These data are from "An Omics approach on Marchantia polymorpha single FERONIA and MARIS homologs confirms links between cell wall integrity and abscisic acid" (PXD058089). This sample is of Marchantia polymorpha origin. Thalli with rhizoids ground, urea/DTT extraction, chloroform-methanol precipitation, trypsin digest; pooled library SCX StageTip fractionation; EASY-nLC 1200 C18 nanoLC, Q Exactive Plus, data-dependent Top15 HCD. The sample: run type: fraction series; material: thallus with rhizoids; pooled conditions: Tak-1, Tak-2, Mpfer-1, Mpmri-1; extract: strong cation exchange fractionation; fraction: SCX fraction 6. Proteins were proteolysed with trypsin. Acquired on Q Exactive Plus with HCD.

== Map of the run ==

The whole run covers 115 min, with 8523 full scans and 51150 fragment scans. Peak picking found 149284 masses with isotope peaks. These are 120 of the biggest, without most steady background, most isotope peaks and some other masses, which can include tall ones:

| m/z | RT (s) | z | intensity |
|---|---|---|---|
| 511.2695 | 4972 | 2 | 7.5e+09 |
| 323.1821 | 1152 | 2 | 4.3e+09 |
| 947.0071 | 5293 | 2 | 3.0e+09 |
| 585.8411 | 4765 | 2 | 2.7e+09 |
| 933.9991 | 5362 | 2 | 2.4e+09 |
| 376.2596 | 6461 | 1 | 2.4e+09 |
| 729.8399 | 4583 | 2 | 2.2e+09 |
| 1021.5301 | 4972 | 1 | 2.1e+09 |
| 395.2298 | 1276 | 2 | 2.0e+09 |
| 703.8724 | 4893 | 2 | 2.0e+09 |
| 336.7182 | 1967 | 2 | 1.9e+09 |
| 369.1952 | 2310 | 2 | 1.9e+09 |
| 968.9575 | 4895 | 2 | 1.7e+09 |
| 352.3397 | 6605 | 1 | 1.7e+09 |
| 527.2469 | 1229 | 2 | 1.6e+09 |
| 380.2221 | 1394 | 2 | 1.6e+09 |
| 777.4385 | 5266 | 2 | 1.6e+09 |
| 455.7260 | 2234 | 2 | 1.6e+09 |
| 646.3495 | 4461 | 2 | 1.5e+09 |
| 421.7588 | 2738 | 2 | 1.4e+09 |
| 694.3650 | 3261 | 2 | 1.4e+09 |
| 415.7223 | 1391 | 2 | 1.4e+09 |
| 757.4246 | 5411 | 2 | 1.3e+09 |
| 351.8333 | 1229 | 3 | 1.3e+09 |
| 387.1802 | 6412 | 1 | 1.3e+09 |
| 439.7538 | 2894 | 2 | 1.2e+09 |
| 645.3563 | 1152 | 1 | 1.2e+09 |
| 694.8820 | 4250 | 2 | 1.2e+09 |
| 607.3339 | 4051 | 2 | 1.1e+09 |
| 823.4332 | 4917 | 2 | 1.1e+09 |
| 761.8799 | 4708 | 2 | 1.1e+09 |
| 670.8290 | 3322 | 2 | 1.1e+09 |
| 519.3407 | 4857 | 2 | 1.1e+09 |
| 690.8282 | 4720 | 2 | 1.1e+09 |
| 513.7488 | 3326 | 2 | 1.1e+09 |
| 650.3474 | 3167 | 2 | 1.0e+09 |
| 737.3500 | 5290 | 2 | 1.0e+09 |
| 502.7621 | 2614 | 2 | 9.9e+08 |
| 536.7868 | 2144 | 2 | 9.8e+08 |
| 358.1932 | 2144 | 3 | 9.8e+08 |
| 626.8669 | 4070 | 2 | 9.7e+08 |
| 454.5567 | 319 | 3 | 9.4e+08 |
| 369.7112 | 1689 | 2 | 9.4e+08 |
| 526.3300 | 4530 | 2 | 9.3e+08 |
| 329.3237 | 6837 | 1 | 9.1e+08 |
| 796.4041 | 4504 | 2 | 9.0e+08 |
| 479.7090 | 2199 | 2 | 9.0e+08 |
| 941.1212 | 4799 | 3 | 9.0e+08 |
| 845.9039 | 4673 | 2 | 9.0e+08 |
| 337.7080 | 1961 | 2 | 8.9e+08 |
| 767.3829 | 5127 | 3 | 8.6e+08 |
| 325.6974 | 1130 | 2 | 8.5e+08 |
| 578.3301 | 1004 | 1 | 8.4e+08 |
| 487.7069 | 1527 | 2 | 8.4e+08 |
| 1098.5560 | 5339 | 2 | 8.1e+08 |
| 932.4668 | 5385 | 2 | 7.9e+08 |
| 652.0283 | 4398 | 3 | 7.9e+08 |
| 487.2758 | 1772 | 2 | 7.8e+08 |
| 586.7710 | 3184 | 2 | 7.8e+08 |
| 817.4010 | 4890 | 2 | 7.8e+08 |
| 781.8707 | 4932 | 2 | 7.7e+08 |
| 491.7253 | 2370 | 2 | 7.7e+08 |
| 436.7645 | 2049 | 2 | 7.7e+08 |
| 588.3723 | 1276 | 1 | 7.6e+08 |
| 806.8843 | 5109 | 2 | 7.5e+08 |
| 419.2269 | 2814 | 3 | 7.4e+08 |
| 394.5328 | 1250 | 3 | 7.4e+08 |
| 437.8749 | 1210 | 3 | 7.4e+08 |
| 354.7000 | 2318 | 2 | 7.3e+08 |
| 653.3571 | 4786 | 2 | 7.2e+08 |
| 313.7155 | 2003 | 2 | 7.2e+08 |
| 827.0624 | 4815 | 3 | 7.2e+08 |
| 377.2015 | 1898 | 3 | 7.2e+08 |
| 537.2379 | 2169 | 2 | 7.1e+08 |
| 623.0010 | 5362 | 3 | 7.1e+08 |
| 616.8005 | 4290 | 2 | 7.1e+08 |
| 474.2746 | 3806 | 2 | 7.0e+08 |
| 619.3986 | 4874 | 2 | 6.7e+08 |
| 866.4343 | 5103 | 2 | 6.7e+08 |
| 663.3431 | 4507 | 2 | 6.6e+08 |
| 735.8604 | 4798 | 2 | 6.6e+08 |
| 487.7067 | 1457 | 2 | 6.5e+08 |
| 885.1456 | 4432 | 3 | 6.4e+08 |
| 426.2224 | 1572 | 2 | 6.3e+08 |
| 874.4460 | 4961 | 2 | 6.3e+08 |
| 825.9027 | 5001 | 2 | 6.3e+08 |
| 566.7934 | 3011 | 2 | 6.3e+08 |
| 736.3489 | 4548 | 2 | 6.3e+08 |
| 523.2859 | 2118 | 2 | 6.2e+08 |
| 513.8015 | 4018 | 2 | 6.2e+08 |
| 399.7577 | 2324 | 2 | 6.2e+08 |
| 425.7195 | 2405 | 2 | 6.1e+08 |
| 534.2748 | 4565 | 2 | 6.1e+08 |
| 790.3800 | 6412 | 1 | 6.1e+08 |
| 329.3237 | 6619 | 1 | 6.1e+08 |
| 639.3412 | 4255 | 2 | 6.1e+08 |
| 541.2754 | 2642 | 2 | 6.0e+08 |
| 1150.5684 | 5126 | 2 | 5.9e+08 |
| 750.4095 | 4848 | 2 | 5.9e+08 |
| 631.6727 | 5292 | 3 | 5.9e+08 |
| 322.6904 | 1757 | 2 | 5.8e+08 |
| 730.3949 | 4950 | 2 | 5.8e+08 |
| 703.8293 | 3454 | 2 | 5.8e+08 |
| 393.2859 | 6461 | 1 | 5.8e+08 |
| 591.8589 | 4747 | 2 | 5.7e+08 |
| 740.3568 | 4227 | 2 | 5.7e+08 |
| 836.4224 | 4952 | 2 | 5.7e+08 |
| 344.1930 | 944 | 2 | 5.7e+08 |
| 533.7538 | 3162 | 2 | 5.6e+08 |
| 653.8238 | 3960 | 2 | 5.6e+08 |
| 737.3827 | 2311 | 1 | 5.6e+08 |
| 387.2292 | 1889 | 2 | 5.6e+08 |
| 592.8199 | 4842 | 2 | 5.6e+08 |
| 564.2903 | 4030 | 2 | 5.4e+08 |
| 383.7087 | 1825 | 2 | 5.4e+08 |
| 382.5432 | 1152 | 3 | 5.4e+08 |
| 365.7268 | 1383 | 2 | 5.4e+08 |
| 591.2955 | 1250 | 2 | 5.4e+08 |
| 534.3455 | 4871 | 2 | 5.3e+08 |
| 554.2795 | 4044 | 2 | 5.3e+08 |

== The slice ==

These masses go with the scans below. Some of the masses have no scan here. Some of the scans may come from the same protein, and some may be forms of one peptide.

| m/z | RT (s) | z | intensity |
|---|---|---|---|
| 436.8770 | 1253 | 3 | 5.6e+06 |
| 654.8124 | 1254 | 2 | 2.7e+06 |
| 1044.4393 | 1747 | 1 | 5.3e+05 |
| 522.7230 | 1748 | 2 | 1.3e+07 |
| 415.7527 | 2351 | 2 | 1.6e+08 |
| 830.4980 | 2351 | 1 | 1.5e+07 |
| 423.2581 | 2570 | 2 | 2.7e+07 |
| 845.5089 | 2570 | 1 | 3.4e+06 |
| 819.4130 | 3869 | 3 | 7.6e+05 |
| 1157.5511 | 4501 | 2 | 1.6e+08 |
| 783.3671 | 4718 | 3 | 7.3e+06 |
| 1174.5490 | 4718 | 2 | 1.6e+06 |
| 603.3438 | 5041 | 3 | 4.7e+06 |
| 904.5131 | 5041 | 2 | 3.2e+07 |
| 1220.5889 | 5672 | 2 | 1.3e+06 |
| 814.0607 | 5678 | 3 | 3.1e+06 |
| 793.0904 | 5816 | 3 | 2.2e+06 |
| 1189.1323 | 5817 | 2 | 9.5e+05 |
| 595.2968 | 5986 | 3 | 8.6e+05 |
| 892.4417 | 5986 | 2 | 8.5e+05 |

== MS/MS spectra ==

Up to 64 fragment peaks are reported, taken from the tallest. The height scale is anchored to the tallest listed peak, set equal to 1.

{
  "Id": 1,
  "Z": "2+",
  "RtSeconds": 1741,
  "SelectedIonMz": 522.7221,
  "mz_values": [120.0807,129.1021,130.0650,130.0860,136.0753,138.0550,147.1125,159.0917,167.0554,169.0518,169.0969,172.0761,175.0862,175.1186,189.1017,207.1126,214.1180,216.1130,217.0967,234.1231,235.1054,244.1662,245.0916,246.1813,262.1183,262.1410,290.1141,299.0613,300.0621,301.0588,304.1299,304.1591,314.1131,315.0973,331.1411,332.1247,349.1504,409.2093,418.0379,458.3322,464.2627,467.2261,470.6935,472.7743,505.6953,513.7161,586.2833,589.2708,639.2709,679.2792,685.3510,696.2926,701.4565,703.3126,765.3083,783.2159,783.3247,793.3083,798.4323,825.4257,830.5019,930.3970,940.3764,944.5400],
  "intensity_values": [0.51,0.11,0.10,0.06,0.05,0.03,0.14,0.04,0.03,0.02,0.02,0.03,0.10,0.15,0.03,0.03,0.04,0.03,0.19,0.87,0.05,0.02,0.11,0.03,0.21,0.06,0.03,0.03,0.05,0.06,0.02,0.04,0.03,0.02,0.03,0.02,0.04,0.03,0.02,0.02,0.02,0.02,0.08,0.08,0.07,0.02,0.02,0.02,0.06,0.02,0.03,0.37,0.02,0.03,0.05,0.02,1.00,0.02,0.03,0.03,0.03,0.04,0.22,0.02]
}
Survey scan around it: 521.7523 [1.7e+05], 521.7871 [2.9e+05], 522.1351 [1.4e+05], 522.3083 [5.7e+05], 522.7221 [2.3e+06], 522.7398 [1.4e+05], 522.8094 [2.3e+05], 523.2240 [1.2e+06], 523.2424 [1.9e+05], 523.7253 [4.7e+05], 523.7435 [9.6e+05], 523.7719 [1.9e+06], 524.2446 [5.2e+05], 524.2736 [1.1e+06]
Matched peaks: {"175.1186": "y1", "304.1591": "y2", "467.2261": "y3", "639.2709": "y5", "696.2926": "y6", "783.3247": "y7", "930.3970": "y8", "262.1183": "b2", "349.1504": "b3", "765.3083": "y7-H2O", "245.0916": "b2-NH3", "331.1411": "b3-H2O", "332.1247": "b3-NH3", "234.1231": "a2", "513.7161": "p-H2O++", "207.1126": "internal FS-CO", "217.0967": "internal FS-H2O", "235.1054": "internal FS", "120.0807": "immonium F", "136.0753": "immonium Y"}
Peptide call: NFSGDGYER 99%

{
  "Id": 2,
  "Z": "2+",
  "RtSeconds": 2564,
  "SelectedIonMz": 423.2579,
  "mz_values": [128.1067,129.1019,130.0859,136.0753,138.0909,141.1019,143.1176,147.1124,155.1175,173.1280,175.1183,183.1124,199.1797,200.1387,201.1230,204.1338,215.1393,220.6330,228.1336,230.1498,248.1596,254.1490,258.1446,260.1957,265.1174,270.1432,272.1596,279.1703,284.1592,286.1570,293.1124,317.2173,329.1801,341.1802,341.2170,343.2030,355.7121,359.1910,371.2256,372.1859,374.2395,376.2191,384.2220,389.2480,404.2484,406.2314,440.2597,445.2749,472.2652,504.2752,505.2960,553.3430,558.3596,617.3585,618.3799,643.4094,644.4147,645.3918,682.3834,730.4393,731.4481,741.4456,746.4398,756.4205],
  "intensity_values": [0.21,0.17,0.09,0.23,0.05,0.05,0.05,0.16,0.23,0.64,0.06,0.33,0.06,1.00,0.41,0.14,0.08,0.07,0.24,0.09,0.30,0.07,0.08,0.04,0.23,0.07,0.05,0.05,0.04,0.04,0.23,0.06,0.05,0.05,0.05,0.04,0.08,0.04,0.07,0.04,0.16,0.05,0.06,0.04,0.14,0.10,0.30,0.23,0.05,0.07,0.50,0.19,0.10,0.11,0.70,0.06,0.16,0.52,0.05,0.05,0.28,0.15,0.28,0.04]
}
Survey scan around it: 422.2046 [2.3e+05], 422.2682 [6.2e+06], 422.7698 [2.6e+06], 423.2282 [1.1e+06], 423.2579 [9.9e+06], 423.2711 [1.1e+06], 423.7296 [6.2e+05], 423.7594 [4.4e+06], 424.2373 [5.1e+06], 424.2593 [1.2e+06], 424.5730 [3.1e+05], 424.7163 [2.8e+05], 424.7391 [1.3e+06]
Matched peaks: {"147.1124": "y1", "204.1338": "y2", "317.2173": "y3", "374.2395": "y4", "445.2749": "y5", "558.3596": "y6", "645.3918": "y7", "746.4398": "y8", "201.1230": "b2", "129.1019": "y1-H2O", "130.0859": "y1-NH3", "183.1124": "b2-H2O", "270.1432": "b3-H2O", "173.1280": "a2", "228.1336": "internal GLG", "254.1490": "internal SLA-H2O", "272.1596": "internal SLA", "329.1801": "internal SLAG"}
Peptide call: VTSLAGLGK 99%

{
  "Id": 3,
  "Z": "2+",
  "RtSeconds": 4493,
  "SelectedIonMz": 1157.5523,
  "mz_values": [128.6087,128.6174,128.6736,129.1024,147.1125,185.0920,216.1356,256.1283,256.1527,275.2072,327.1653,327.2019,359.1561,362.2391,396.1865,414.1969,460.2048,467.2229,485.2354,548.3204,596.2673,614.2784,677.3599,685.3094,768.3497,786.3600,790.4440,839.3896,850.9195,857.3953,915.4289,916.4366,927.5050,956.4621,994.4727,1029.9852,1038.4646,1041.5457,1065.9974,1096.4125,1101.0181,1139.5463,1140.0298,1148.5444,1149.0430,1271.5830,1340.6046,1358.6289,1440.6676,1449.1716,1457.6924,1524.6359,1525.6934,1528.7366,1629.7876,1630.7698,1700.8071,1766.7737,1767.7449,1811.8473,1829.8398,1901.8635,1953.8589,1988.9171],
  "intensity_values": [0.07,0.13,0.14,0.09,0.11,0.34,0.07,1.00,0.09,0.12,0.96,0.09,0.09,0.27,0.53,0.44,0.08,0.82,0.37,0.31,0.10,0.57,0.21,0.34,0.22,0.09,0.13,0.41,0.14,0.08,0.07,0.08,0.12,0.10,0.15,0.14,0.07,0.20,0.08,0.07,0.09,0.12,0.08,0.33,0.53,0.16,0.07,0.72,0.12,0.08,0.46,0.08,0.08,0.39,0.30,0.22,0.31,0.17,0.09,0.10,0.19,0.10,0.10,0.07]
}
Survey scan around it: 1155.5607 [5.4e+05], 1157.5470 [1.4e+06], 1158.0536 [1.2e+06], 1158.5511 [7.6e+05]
Matched peaks: no assignments
Peptide call: unknown

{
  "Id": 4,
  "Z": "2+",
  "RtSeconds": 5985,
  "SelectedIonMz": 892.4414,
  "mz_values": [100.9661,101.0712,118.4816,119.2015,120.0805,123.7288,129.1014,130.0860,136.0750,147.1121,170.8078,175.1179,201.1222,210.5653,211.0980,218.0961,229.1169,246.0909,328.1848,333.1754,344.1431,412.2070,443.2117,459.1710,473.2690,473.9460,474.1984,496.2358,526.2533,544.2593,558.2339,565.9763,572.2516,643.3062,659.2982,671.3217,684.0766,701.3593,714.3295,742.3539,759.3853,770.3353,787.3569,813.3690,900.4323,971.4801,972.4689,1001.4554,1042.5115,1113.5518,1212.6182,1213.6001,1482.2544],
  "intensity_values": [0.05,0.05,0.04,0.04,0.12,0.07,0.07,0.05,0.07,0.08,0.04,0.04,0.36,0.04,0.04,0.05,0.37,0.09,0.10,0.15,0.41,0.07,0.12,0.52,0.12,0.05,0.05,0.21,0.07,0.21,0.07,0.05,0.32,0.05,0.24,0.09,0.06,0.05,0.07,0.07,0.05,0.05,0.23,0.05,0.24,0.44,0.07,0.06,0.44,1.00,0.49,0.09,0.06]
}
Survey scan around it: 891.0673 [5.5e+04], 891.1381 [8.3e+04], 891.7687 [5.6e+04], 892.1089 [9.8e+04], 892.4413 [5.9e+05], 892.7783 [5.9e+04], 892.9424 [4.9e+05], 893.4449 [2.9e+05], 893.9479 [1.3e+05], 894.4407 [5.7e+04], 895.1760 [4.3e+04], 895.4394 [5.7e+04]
Matched peaks: {"147.1121": "y1", "333.1754": "y3", "496.2358": "y4", "659.2982": "y5", "787.3569": "y6", "900.4323": "y7", "971.4801": "y8", "1042.5115": "y9", "1113.5518": "y10", "1212.6182": "y11", "229.1169": "b2", "344.1431": "b3", "459.1710": "b4", "572.2516": "b5", "671.3217": "b6", "742.3539": "b7", "129.1014": "y1-H2O", "130.0860": "y1-NH3", "770.3353": "y6-NH3", "201.1222": "a2", "544.2593": "a5", "328.1848": "internal DLV", "443.2117": "internal DDLV", "101.0712": "immonium Q", "136.0750": "immonium Y"}
Peptide call: DLDDLVAAALQYYGEK 99%

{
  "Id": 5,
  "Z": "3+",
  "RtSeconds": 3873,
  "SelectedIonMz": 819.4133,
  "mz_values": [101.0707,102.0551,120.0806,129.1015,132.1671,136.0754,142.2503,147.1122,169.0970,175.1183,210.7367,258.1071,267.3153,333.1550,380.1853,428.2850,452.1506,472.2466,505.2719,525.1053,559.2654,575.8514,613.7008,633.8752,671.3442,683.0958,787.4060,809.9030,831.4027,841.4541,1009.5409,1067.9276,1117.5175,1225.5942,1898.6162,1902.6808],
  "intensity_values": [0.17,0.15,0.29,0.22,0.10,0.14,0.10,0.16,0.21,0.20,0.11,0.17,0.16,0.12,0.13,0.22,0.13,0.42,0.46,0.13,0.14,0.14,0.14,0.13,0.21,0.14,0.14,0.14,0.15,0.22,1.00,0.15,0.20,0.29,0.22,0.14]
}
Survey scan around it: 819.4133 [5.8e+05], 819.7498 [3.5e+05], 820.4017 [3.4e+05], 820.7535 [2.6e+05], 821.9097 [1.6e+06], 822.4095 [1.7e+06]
Matched peaks: {"147.1122": "y1", "472.2466": "y5", "671.3442": "y7", "841.4541": "y9", "1009.5409": "y11", "505.2719": "y11++", "1225.5942": "y13", "831.4027": "b9", "1117.5175": "b12", "559.2654": "b12++", "129.1015": "y1-H2O", "101.0707": "a2", "169.0970": "internal PA", "102.0551": "immonium E", "120.0806": "immonium F"}
Peptide call: AGFKDGPASSAQLSEPAGLAQGPNGK at M+1 90%

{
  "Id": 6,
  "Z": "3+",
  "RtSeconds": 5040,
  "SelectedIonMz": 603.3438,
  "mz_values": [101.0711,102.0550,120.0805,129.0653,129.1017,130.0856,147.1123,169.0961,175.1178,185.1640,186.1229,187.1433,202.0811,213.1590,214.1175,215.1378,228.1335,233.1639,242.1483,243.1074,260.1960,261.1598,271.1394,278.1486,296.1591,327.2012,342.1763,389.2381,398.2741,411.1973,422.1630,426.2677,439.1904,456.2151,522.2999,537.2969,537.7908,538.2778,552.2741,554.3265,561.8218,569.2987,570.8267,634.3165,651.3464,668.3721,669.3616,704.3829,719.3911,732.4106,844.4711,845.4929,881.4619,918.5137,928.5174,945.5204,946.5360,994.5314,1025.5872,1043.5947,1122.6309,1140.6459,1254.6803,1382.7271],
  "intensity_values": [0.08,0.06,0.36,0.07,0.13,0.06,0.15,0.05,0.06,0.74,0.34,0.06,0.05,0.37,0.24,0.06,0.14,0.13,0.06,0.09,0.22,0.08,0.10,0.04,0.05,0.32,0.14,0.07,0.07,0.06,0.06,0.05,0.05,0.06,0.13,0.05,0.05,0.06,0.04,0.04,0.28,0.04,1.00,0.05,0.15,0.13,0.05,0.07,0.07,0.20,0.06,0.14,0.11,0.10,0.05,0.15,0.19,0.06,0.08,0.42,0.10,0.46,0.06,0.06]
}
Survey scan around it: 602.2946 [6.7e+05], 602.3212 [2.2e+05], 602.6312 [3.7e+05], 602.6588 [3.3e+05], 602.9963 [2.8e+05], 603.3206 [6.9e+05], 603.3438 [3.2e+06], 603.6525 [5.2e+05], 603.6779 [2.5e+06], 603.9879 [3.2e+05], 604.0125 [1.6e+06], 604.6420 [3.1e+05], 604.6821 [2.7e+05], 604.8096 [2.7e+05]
Matched peaks: {"147.1123": "y1", "260.1960": "y2", "389.2381": "y3", "732.4106": "y6", "845.4929": "y7", "946.5360": "y8", "1043.5947": "y9", "522.2999": "y9++", "1140.6459": "y10", "570.8267": "y10++", "1254.6803": "y11", "213.1590": "b2", "327.2012": "b3", "426.2677": "b4", "554.3265": "b6", "668.3721": "b7", "129.1017": "y1-H2O", "130.0856": "y1-NH3", "1025.5872": "y9-H2O", "1122.6309": "y10-H2O", "561.8218": "y10-H2O++", "537.2969": "b6-NH3", "651.3464": "b7-NH3", "844.4711": "b9-H2O", "185.1640": "a2", "398.2741": "a4", "101.0711": "internal GA-CO", "129.0653": "internal GA", "186.1229": "internal NV-CO", "187.1433": "internal TI-CO", "214.1175": "internal NV", "215.1378": "internal TI", "228.1335": "internal LN", "243.1074": "internal GAN", "271.1394": "internal NVG", "278.1486": "internal PPT-H2O", "296.1591": "internal PPT", "342.1763": "internal NVGA", "102.0550": "immonium E"}
Peptide call: VLNVGANPPTIETLELK 99%

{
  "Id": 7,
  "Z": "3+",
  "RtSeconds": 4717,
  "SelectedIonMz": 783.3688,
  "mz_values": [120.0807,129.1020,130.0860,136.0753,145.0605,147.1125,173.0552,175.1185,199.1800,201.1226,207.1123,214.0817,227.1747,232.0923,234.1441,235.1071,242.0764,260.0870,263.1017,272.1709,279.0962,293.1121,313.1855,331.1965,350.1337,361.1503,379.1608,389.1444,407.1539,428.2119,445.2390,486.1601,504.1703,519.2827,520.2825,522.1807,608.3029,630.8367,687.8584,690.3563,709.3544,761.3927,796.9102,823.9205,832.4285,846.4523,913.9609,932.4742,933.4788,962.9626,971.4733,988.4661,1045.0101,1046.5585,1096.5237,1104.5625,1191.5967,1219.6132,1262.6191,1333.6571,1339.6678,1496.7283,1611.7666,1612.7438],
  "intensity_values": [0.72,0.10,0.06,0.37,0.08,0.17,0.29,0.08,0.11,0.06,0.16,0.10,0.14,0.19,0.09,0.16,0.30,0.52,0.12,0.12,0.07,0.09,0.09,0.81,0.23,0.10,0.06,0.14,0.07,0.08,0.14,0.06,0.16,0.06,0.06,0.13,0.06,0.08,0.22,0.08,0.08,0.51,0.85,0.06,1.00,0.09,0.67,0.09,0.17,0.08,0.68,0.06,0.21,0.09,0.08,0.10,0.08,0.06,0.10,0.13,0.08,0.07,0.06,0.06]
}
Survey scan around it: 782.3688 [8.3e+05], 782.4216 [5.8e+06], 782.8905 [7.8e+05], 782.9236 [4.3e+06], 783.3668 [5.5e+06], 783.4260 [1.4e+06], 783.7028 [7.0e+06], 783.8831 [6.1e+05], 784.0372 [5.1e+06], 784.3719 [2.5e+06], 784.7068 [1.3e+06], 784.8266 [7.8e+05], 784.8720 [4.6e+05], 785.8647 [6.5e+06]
Matched peaks: {"147.1125": "y1", "234.1441": "y2", "331.1965": "y3", "445.2390": "y4", "608.3029": "y5", "709.3544": "y6", "1104.5625": "y10", "630.8367": "y11++", "687.8584": "y12++", "761.3927": "y13++", "796.9102": "y14++", "832.4285": "y15++", "913.9609": "y16++", "971.4733": "y17++", "1045.0101": "y18++", "173.0552": "b2", "260.0870": "b3", "407.1539": "b4", "522.1807": "b5", "129.1020": "y1-H2O", "130.0860": "y1-NH3", "313.1855": "y3-H2O", "428.2119": "y4-NH3", "823.9205": "y15-NH3++", "962.9626": "y17-NH3++", "242.0764": "b3-H2O", "389.1444": "b4-H2O", "504.1703": "b5-H2O", "145.0605": "a2", "232.0923": "a3", "379.1608": "a4", "207.1123": "internal SF-CO", "235.1071": "internal SF", "263.1017": "internal FD", "279.0962": "internal DY", "350.1337": "internal SFD", "120.0807": "immonium F", "136.0753": "immonium Y"}
Peptide call: DGSFDYAAFNRPQGLTYNPSK 99%

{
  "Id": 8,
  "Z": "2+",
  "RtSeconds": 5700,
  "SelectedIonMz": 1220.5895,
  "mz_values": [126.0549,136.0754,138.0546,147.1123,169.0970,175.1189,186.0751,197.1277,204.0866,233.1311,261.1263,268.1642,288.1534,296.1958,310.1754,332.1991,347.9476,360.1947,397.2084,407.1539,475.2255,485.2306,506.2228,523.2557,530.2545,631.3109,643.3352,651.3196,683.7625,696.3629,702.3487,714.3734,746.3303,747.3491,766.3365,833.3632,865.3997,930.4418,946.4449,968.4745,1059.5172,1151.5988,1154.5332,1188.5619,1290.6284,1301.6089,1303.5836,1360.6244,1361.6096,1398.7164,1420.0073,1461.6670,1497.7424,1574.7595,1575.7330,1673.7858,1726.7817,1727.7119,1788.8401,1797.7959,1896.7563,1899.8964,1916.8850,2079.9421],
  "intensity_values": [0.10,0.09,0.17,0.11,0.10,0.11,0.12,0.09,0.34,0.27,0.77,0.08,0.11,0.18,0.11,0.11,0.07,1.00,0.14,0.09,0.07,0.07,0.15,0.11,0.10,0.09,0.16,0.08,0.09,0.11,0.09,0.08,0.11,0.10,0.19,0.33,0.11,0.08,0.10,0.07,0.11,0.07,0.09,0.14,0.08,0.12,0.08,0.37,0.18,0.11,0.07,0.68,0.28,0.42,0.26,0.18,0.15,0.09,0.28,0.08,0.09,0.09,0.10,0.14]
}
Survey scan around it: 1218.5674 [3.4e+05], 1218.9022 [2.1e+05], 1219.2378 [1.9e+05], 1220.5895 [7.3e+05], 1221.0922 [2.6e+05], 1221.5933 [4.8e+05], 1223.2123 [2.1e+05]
Matched peaks: {"147.1123": "y1", "310.1754": "y2", "397.2084": "y3", "631.3109": "y5", "746.3303": "y6", "833.3632": "y7", "946.4449": "y8", "1059.5172": "y9", "1188.5619": "y10", "1303.5836": "y11", "1360.6244": "y12", "1461.6670": "y13", "1574.7595": "y14", "1673.7858": "y15", "1788.8401": "y16", "1916.8850": "y17", "2079.9421": "y18", "261.1263": "b2", "360.1947": "b3", "523.2557": "b4", "651.3196": "b5", "766.3365": "b6", "865.3997": "b7", "1899.8964": "y17-NH3", "197.1277": "b2-CH4SO", "296.1958": "b3-CH4SO", "233.1311": "a2", "332.1991": "a3", "407.1539": "internal YQD", "506.2228": "internal VYQD", "136.0754": "immonium Y"}
Peptide call: M[+15.9949]LVYQDVITGDELLSDSFSYK at M+1 90%

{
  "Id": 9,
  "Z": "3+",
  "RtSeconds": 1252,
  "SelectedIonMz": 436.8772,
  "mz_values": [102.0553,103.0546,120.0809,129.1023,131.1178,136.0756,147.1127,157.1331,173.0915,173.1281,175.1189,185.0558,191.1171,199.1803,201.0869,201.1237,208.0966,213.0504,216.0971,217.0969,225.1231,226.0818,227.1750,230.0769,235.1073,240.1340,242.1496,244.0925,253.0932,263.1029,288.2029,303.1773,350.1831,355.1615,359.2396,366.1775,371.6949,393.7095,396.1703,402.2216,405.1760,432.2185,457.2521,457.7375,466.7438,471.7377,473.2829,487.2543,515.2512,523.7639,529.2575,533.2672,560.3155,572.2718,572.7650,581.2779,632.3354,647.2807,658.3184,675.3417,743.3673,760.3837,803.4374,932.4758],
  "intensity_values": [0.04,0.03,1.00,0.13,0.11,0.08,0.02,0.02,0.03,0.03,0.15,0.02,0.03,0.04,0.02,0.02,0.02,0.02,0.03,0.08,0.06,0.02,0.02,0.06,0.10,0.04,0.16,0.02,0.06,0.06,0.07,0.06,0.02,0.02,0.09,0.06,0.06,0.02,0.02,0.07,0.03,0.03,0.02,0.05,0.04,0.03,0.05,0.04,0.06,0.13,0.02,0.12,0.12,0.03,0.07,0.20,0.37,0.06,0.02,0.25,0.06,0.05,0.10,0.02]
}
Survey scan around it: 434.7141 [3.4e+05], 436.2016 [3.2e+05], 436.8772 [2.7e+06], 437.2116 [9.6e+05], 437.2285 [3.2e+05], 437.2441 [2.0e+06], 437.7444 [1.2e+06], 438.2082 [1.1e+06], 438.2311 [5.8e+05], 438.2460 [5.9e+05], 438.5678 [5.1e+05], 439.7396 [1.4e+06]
Matched peaks: {"175.1189": "y1", "288.2029": "y2", "359.2396": "y3", "473.2829": "y4", "560.3155": "y5", "675.3417": "y6", "803.4374": "y7", "402.2216": "y7++", "932.4758": "y8", "466.7438": "y8++", "523.7639": "y9++", "581.2779": "y10++", "263.1029": "b2", "658.3184": "y6-NH3", "393.7095": "y7-NH3++", "457.7375": "y8-H2O++", "515.2512": "y9-NH3++", "572.2718": "y10-H2O++", "572.7650": "y10-NH3++", "235.1073": "a2", "216.0971": "internal NE-CO", "226.0818": "internal NE-H2O", "230.0769": "internal DN", "244.0925": "internal NE", "102.0553": "immonium E", "120.0809": "immonium F"}
Peptide call: FDNEKDSNAIR 99%

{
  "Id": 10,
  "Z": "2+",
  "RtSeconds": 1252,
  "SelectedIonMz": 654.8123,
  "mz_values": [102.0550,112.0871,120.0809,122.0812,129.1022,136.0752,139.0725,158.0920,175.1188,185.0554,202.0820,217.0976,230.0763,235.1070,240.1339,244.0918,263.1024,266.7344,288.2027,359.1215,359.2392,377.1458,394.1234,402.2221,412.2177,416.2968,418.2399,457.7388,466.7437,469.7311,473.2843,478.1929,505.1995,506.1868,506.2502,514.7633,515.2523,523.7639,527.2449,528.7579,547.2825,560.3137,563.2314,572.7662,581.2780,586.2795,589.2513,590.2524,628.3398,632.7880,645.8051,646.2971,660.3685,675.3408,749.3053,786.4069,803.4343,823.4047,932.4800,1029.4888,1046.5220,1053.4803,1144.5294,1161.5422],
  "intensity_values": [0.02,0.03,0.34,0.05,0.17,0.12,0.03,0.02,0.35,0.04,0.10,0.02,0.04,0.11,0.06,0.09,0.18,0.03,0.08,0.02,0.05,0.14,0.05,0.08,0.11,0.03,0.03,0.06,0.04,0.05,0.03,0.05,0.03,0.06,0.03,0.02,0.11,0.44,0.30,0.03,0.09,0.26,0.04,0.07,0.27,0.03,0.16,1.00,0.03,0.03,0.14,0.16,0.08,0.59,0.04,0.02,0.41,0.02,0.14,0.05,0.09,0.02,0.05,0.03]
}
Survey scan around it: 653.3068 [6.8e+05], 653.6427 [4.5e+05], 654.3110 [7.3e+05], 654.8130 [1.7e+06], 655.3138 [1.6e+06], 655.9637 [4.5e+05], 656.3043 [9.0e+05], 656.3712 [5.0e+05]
The same neutral mass as scan 9, in a different charge state and at about the same time. The peaks in common include scan 9's y5, y6, y7, y7++, y8, y8++, y9++ and y10++.
Matched peaks: {"175.1188": "y1", "288.2027": "y2", "359.2392": "y3", "473.2843": "y4", "560.3137": "y5", "675.3408": "y6", "803.4343": "y7", "402.2221": "y7++", "932.4800": "y8", "466.7437": "y8++", "1046.5220": "y9", "523.7639": "y9++", "1161.5422": "y10", "581.2780": "y10++", "263.1024": "b2", "377.1458": "b3", "506.1868": "b4", "749.3053": "b6", "158.0920": "y1-NH3", "786.4069": "y7-NH3", "457.7388": "y8-H2O++", "1029.4888": "y9-NH3", "514.7633": "y9-H2O++", "515.2523": "y9-NH3++", "1144.5294": "y10-NH3", "572.7662": "y10-NH3++", "235.1070": "a2", "478.1929": "a4", "645.8051": "p-H2O++", "646.2971": "p-NH3++", "202.0820": "internal SN", "230.0763": "internal DN", "244.0918": "internal NE", "359.1215": "internal DNE", "102.0550": "immonium E", "112.0871": "immonium R-NH3", "120.0809": "immonium F"}
Peptide call: FDNEKDSNAIR 99%

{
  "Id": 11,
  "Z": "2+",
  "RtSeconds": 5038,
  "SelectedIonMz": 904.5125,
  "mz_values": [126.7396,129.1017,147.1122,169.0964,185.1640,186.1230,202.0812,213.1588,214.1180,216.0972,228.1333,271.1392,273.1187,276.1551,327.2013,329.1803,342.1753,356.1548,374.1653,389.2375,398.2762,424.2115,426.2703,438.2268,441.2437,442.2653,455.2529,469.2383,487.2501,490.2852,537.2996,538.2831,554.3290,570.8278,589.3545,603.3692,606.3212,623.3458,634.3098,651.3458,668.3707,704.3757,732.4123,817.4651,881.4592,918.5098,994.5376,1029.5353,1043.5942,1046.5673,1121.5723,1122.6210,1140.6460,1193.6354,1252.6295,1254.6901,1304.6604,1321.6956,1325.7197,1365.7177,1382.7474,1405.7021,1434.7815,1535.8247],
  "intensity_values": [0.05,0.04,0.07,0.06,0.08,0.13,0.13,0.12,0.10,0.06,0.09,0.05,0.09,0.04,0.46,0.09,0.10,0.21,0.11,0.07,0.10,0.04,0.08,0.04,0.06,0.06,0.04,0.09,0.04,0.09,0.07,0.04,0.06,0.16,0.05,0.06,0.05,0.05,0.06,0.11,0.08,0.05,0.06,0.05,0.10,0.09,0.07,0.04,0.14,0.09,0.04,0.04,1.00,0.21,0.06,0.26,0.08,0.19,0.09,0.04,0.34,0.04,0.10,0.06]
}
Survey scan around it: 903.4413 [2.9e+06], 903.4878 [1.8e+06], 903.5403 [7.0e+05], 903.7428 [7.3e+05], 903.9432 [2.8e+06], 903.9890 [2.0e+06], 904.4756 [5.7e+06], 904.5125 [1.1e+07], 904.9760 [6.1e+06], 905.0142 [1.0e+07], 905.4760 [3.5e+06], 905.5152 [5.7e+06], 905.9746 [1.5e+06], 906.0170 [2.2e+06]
The same neutral mass as scan 6, in a different charge state and at about the same time. The peaks in common include that scan's b7, y1, y3, y6, y9, y10, y10++ and y11.
Matched peaks: {"147.1122": "y1", "389.2375": "y3", "603.3692": "y5", "732.4123": "y6", "1043.5942": "y9", "1140.6460": "y10", "570.8278": "y10++", "1254.6901": "y11", "1325.7197": "y12", "1382.7474": "y13", "213.1588": "b2", "327.2013": "b3", "426.2703": "b4", "554.3290": "b6", "668.3707": "b7", "129.1017": "y1-H2O", "1365.7177": "y13-NH3", "537.2996": "b6-NH3", "651.3458": "b7-NH3", "185.1640": "a2", "398.2762": "a4", "186.1230": "internal NV-CO", "214.1180": "internal NV", "228.1333": "internal LN", "271.1392": "internal NVG", "342.1753": "internal NVGA", "538.2831": "internal PPTIE"}
Peptide call: VLNVGANPPTIETLELK 98%
Likely interfering peptide: NSATIQFQTLDVTLEK [z=2] - b2 202.0812, b3 273.1187, y2 276.1551, b4 374.1653, b5 487.2501, y4 490.2852, y5 589.3545, y6 704.3757, y7 817.4651, y8 918.5098, y9 1046.5673, y10 1193.6354, y11 1321.6956, y12 1434.7815, y13 1535.8247

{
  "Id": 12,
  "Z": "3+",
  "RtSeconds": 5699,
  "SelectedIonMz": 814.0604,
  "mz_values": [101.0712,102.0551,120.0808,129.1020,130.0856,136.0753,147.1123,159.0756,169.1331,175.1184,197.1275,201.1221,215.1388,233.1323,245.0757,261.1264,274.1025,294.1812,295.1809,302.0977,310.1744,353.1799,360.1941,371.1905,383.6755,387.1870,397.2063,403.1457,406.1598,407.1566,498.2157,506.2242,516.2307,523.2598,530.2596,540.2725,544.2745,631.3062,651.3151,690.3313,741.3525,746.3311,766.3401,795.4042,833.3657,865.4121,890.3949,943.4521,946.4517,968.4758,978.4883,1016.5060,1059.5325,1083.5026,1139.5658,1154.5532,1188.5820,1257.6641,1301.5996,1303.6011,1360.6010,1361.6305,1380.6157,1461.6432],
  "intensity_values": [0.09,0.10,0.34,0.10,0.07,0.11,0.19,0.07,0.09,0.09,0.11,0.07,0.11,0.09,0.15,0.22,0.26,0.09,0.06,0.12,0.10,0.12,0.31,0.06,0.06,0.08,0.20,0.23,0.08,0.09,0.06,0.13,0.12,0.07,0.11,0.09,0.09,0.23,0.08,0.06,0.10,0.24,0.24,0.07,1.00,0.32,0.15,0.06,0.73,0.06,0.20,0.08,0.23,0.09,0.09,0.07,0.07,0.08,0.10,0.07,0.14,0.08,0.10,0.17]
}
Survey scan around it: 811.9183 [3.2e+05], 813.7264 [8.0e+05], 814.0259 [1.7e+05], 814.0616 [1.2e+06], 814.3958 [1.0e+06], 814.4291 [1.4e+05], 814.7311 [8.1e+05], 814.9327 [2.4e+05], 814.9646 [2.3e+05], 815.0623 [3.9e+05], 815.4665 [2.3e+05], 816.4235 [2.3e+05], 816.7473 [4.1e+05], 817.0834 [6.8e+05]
Matched peaks: {"147.1123": "y1", "310.1744": "y2", "397.2063": "y3", "544.2745": "y4", "631.3062": "y5", "746.3311": "y6", "833.3657": "y7", "946.4517": "y8", "1059.5325": "y9", "1188.5820": "y10", "1303.6011": "y11", "261.1264": "b2", "360.1941": "b3", "523.2598": "b4", "651.3151": "b5", "766.3401": "b6", "865.4121": "b7", "978.4883": "b8", "1380.6157": "b12", "129.1020": "y1-H2O", "130.0856": "y1-NH3", "197.1275": "b2-CH4SO", "233.1323": "a2", "159.0756": "internal TG", "201.1221": "internal LS", "215.1388": "internal IT", "245.0757": "internal DE", "274.1025": "internal TGD", "302.0977": "internal GDE", "387.1870": "internal ITGD", "403.1457": "internal TGDE", "407.1566": "internal YQD", "506.2242": "internal VYQD", "101.0712": "immonium Q", "102.0551": "immonium E", "120.0808": "immonium F", "136.0753": "immonium Y"}
Peptide call: M[+15.9949]LVYQDVITGDELLSDSFSYK at M+1 90%

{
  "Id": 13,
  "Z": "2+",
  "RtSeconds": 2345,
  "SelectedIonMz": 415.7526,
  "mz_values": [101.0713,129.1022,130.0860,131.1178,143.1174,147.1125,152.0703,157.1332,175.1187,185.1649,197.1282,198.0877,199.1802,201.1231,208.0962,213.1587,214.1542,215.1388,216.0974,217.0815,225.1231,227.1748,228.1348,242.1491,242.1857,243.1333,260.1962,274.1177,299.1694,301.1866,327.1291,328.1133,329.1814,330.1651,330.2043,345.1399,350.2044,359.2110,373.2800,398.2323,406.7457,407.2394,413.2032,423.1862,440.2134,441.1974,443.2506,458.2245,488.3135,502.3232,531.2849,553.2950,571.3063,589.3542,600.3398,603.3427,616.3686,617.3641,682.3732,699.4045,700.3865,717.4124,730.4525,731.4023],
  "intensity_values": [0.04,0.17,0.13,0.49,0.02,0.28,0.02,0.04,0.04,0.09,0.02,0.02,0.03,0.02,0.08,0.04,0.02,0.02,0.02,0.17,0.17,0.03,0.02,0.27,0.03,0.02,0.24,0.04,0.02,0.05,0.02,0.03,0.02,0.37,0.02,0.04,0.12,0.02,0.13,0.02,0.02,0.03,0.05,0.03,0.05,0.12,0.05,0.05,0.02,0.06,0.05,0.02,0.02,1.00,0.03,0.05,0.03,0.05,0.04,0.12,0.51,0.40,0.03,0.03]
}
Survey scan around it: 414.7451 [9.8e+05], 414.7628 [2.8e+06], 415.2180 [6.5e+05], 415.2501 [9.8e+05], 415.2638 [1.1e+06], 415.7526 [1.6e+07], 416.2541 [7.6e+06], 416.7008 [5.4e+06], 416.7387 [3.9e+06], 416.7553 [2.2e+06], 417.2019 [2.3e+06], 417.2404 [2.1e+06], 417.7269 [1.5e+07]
Matched peaks: {"147.1125": "y1", "260.1962": "y2", "373.2800": "y3", "502.3232": "y4", "589.3542": "y5", "717.4124": "y6", "359.2110": "y6++", "242.1491": "b2", "329.1814": "b3", "458.2245": "b4", "571.3063": "b5", "129.1022": "y1-H2O", "130.0860": "y1-NH3", "242.1857": "y2-H2O", "699.4045": "y6-H2O", "700.3865": "y6-NH3", "350.2044": "y6-H2O++", "225.1231": "b2-NH3", "440.2134": "b4-H2O", "441.1974": "b4-NH3", "553.2950": "b5-H2O", "214.1542": "a2", "301.1866": "a3", "406.7457": "p-H2O++", "407.2394": "p-NH3++", "198.0877": "internal QS-H2O", "199.1802": "internal LL-CO", "215.1388": "internal EL-CO", "216.0974": "internal QS", "217.0815": "internal SE", "227.1748": "internal LL", "243.1333": "internal EL", "327.1291": "internal QSE-H2O", "330.1651": "internal SEL", "345.1399": "internal QSE", "443.2506": "internal SELL", "101.0713": "immonium Q"}
Peptide call: LQSELLK 99%

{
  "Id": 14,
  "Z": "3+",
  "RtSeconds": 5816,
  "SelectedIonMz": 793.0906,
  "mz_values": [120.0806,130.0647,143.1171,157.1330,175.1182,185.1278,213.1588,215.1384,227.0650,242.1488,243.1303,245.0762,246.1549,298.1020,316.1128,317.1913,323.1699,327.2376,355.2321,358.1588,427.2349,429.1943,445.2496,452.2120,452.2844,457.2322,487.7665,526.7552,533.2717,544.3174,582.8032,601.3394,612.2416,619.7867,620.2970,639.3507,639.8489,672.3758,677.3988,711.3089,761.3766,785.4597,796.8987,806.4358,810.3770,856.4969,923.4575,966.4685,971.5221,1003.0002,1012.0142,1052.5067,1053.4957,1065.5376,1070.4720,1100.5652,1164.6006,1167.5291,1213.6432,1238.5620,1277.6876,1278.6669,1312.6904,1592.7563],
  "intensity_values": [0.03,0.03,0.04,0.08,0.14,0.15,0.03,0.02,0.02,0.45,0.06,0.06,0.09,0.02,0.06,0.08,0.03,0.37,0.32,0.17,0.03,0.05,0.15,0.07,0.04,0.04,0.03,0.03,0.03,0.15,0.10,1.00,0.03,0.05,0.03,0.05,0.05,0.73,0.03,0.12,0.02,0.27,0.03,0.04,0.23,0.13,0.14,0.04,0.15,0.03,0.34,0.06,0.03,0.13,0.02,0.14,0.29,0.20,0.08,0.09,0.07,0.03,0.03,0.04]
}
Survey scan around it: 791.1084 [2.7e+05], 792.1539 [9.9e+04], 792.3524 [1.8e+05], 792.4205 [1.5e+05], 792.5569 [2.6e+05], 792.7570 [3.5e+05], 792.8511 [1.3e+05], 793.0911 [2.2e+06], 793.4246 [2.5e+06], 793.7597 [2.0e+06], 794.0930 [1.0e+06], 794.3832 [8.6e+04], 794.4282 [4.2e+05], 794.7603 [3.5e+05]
Matched peaks: {"175.1182": "y1", "246.1549": "y2", "317.1913": "y3", "445.2496": "y4", "544.3174": "y5", "601.3394": "y6", "672.3758": "y7", "785.4597": "y8", "856.4969": "y9", "971.5221": "y10", "1100.5652": "y11", "1213.6432": "y12", "1012.0142": "y19++", "185.1278": "b2", "242.1488": "b3", "355.2321": "b4", "452.2844": "b5", "677.3988": "b7", "806.4358": "b8", "966.4685": "b9", "1065.5376": "b10", "1164.6006": "b11", "1277.6876": "b12", "1003.0002": "y19-H2O++", "157.1330": "a2", "327.2376": "a4", "213.1588": "internal VI", "227.0650": "internal ED-H2O", "245.0762": "internal ED", "298.1020": "internal EDA-H2O", "316.1128": "internal EDA", "323.1699": "internal PPQ", "358.1588": "internal IED", "429.1943": "internal IEDA", "452.2120": "internal PPQE", "612.2416": "internal PPQEC[+57.0215]", "711.3089": "internal PPQEC[+57.0215]V"}
Peptide call: ALGLPPQEC[+57.0215]VVIEDALAGVQAAR 99%

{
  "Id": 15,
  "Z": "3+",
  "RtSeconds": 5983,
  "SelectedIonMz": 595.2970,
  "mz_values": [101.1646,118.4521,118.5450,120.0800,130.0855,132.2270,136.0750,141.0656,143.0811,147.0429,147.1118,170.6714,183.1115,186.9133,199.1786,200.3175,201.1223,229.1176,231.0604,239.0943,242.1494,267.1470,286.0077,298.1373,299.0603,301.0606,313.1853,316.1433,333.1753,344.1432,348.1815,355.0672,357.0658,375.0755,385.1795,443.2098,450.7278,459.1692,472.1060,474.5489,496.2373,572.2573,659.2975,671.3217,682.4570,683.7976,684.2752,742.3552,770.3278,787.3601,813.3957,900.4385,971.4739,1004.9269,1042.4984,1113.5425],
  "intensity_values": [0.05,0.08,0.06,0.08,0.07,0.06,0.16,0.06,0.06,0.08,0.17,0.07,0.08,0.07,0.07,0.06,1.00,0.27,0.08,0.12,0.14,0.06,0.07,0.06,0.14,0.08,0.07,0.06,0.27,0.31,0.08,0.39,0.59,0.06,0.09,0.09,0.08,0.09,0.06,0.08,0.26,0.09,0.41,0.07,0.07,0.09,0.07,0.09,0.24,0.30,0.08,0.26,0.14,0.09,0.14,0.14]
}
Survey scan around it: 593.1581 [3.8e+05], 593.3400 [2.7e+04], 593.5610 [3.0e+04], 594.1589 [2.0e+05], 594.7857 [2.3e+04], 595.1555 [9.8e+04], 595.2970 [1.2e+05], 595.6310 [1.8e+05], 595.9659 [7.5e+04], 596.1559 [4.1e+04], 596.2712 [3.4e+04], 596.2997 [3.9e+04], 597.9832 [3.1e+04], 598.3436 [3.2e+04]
Same neutral mass as scan 4, in a different charge state and at about the same time. Recurring here: scan 4's y3, y4, y5, y6, y7, y8, y9 and y10.
Matched peaks: {"147.1118": "y1", "333.1753": "y3", "496.2373": "y4", "659.2975": "y5", "787.3601": "y6", "900.4385": "y7", "450.7278": "y7++", "971.4739": "y8", "1042.4984": "y9", "1113.5425": "y10", "229.1176": "b2", "344.1432": "b3", "459.1692": "b4", "572.2573": "b5", "671.3217": "b6", "742.3552": "b7", "813.3957": "b8", "130.0855": "y1-NH3", "770.3278": "y6-NH3", "385.1795": "y6-H2O++", "201.1223": "a2", "316.1433": "a3", "143.0811": "internal AA", "231.0604": "internal DD", "242.1494": "internal LQ", "313.1853": "internal ALQ", "443.2098": "internal DDLV", "136.0750": "immonium Y"}
Peptide call: DLDDLVAAALQYYGEK 99%

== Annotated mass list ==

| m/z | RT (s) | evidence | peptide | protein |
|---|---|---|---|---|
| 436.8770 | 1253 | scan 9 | FDNEKDSNAIR | Thioredoxin domain-containing protein (A0A176WJR9) |
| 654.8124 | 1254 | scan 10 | FDNEKDSNAIR | Thioredoxin domain-containing protein (A0A176WJR9) |
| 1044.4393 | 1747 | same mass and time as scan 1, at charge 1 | NFSGDGYER | Thioredoxin domain-containing protein (A0A176WJR9) |
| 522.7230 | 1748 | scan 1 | NFSGDGYER | Thioredoxin domain-containing protein (A0A176WJR9) |
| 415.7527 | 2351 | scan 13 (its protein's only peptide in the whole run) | LQSELLK | 50S ribosomal protein 5, chloroplastic (A0A176WLM1) (rests on one peptide) |
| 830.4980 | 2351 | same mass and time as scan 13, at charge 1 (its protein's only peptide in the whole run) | LQSELLK | 50S ribosomal protein 5, chloroplastic (A0A176WLM1) (rests on one peptide) |
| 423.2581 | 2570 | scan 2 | VTSLAGLGK | Thioredoxin domain-containing protein (A0A176WJR9) |
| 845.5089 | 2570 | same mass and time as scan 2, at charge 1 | VTSLAGLGK | Thioredoxin domain-containing protein (A0A176WJR9) |
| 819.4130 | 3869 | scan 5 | AGFKDGPASSAQLSEPAGLAQGPNGK at M+1 | Thioredoxin domain-containing protein (A0A176WJR9) |
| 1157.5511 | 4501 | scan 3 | not assigned | - |
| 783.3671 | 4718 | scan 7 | DGSFDYAAFNRPQGLTYNPSK | Thioredoxin domain-containing protein (A0A176WJR9) |
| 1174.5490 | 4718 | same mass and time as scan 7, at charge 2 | DGSFDYAAFNRPQGLTYNPSK | Thioredoxin domain-containing protein (A0A176WJR9) |
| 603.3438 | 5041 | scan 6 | VLNVGANPPTIETLELK | Thioredoxin domain-containing protein (A0A176WJR9) |
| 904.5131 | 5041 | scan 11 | VLNVGANPPTIETLELK | Thioredoxin domain-containing protein (A0A176WJR9) |
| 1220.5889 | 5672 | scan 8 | M[+15.9949]LVYQDVITGDELLSDSFSYK at M+1 | TCTP domain-containing protein (A0A2R6XB87) |
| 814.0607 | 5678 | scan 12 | M[+15.9949]LVYQDVITGDELLSDSFSYK at M+1 | TCTP domain-containing protein (A0A2R6XB87) |
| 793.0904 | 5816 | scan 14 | ALGLPPQEC[+57.0215]VVIEDALAGVQAAR | Thioredoxin domain-containing protein (A0A176WJR9) |
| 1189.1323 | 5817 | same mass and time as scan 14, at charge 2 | ALGLPPQEC[+57.0215]VVIEDALAGVQAAR | Thioredoxin domain-containing protein (A0A176WJR9) |
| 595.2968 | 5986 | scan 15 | DLDDLVAAALQYYGEK | Thioredoxin domain-containing protein (A0A176WJR9) |
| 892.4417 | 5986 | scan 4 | DLDDLVAAALQYYGEK | Thioredoxin domain-containing protein (A0A176WJR9) |

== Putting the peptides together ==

- Scans 1, 2, 4, 5, 6, 7, 9, 10, 11, 14 and 15: 8 peptides of Thioredoxin domain-containing protein (AXG93_3218s1080, A0A176WJR9). These scans cover residues 241-263, 516-526, 579-594, 667-687, 771-779, 889-923 and 936-952 of its 1108 residues.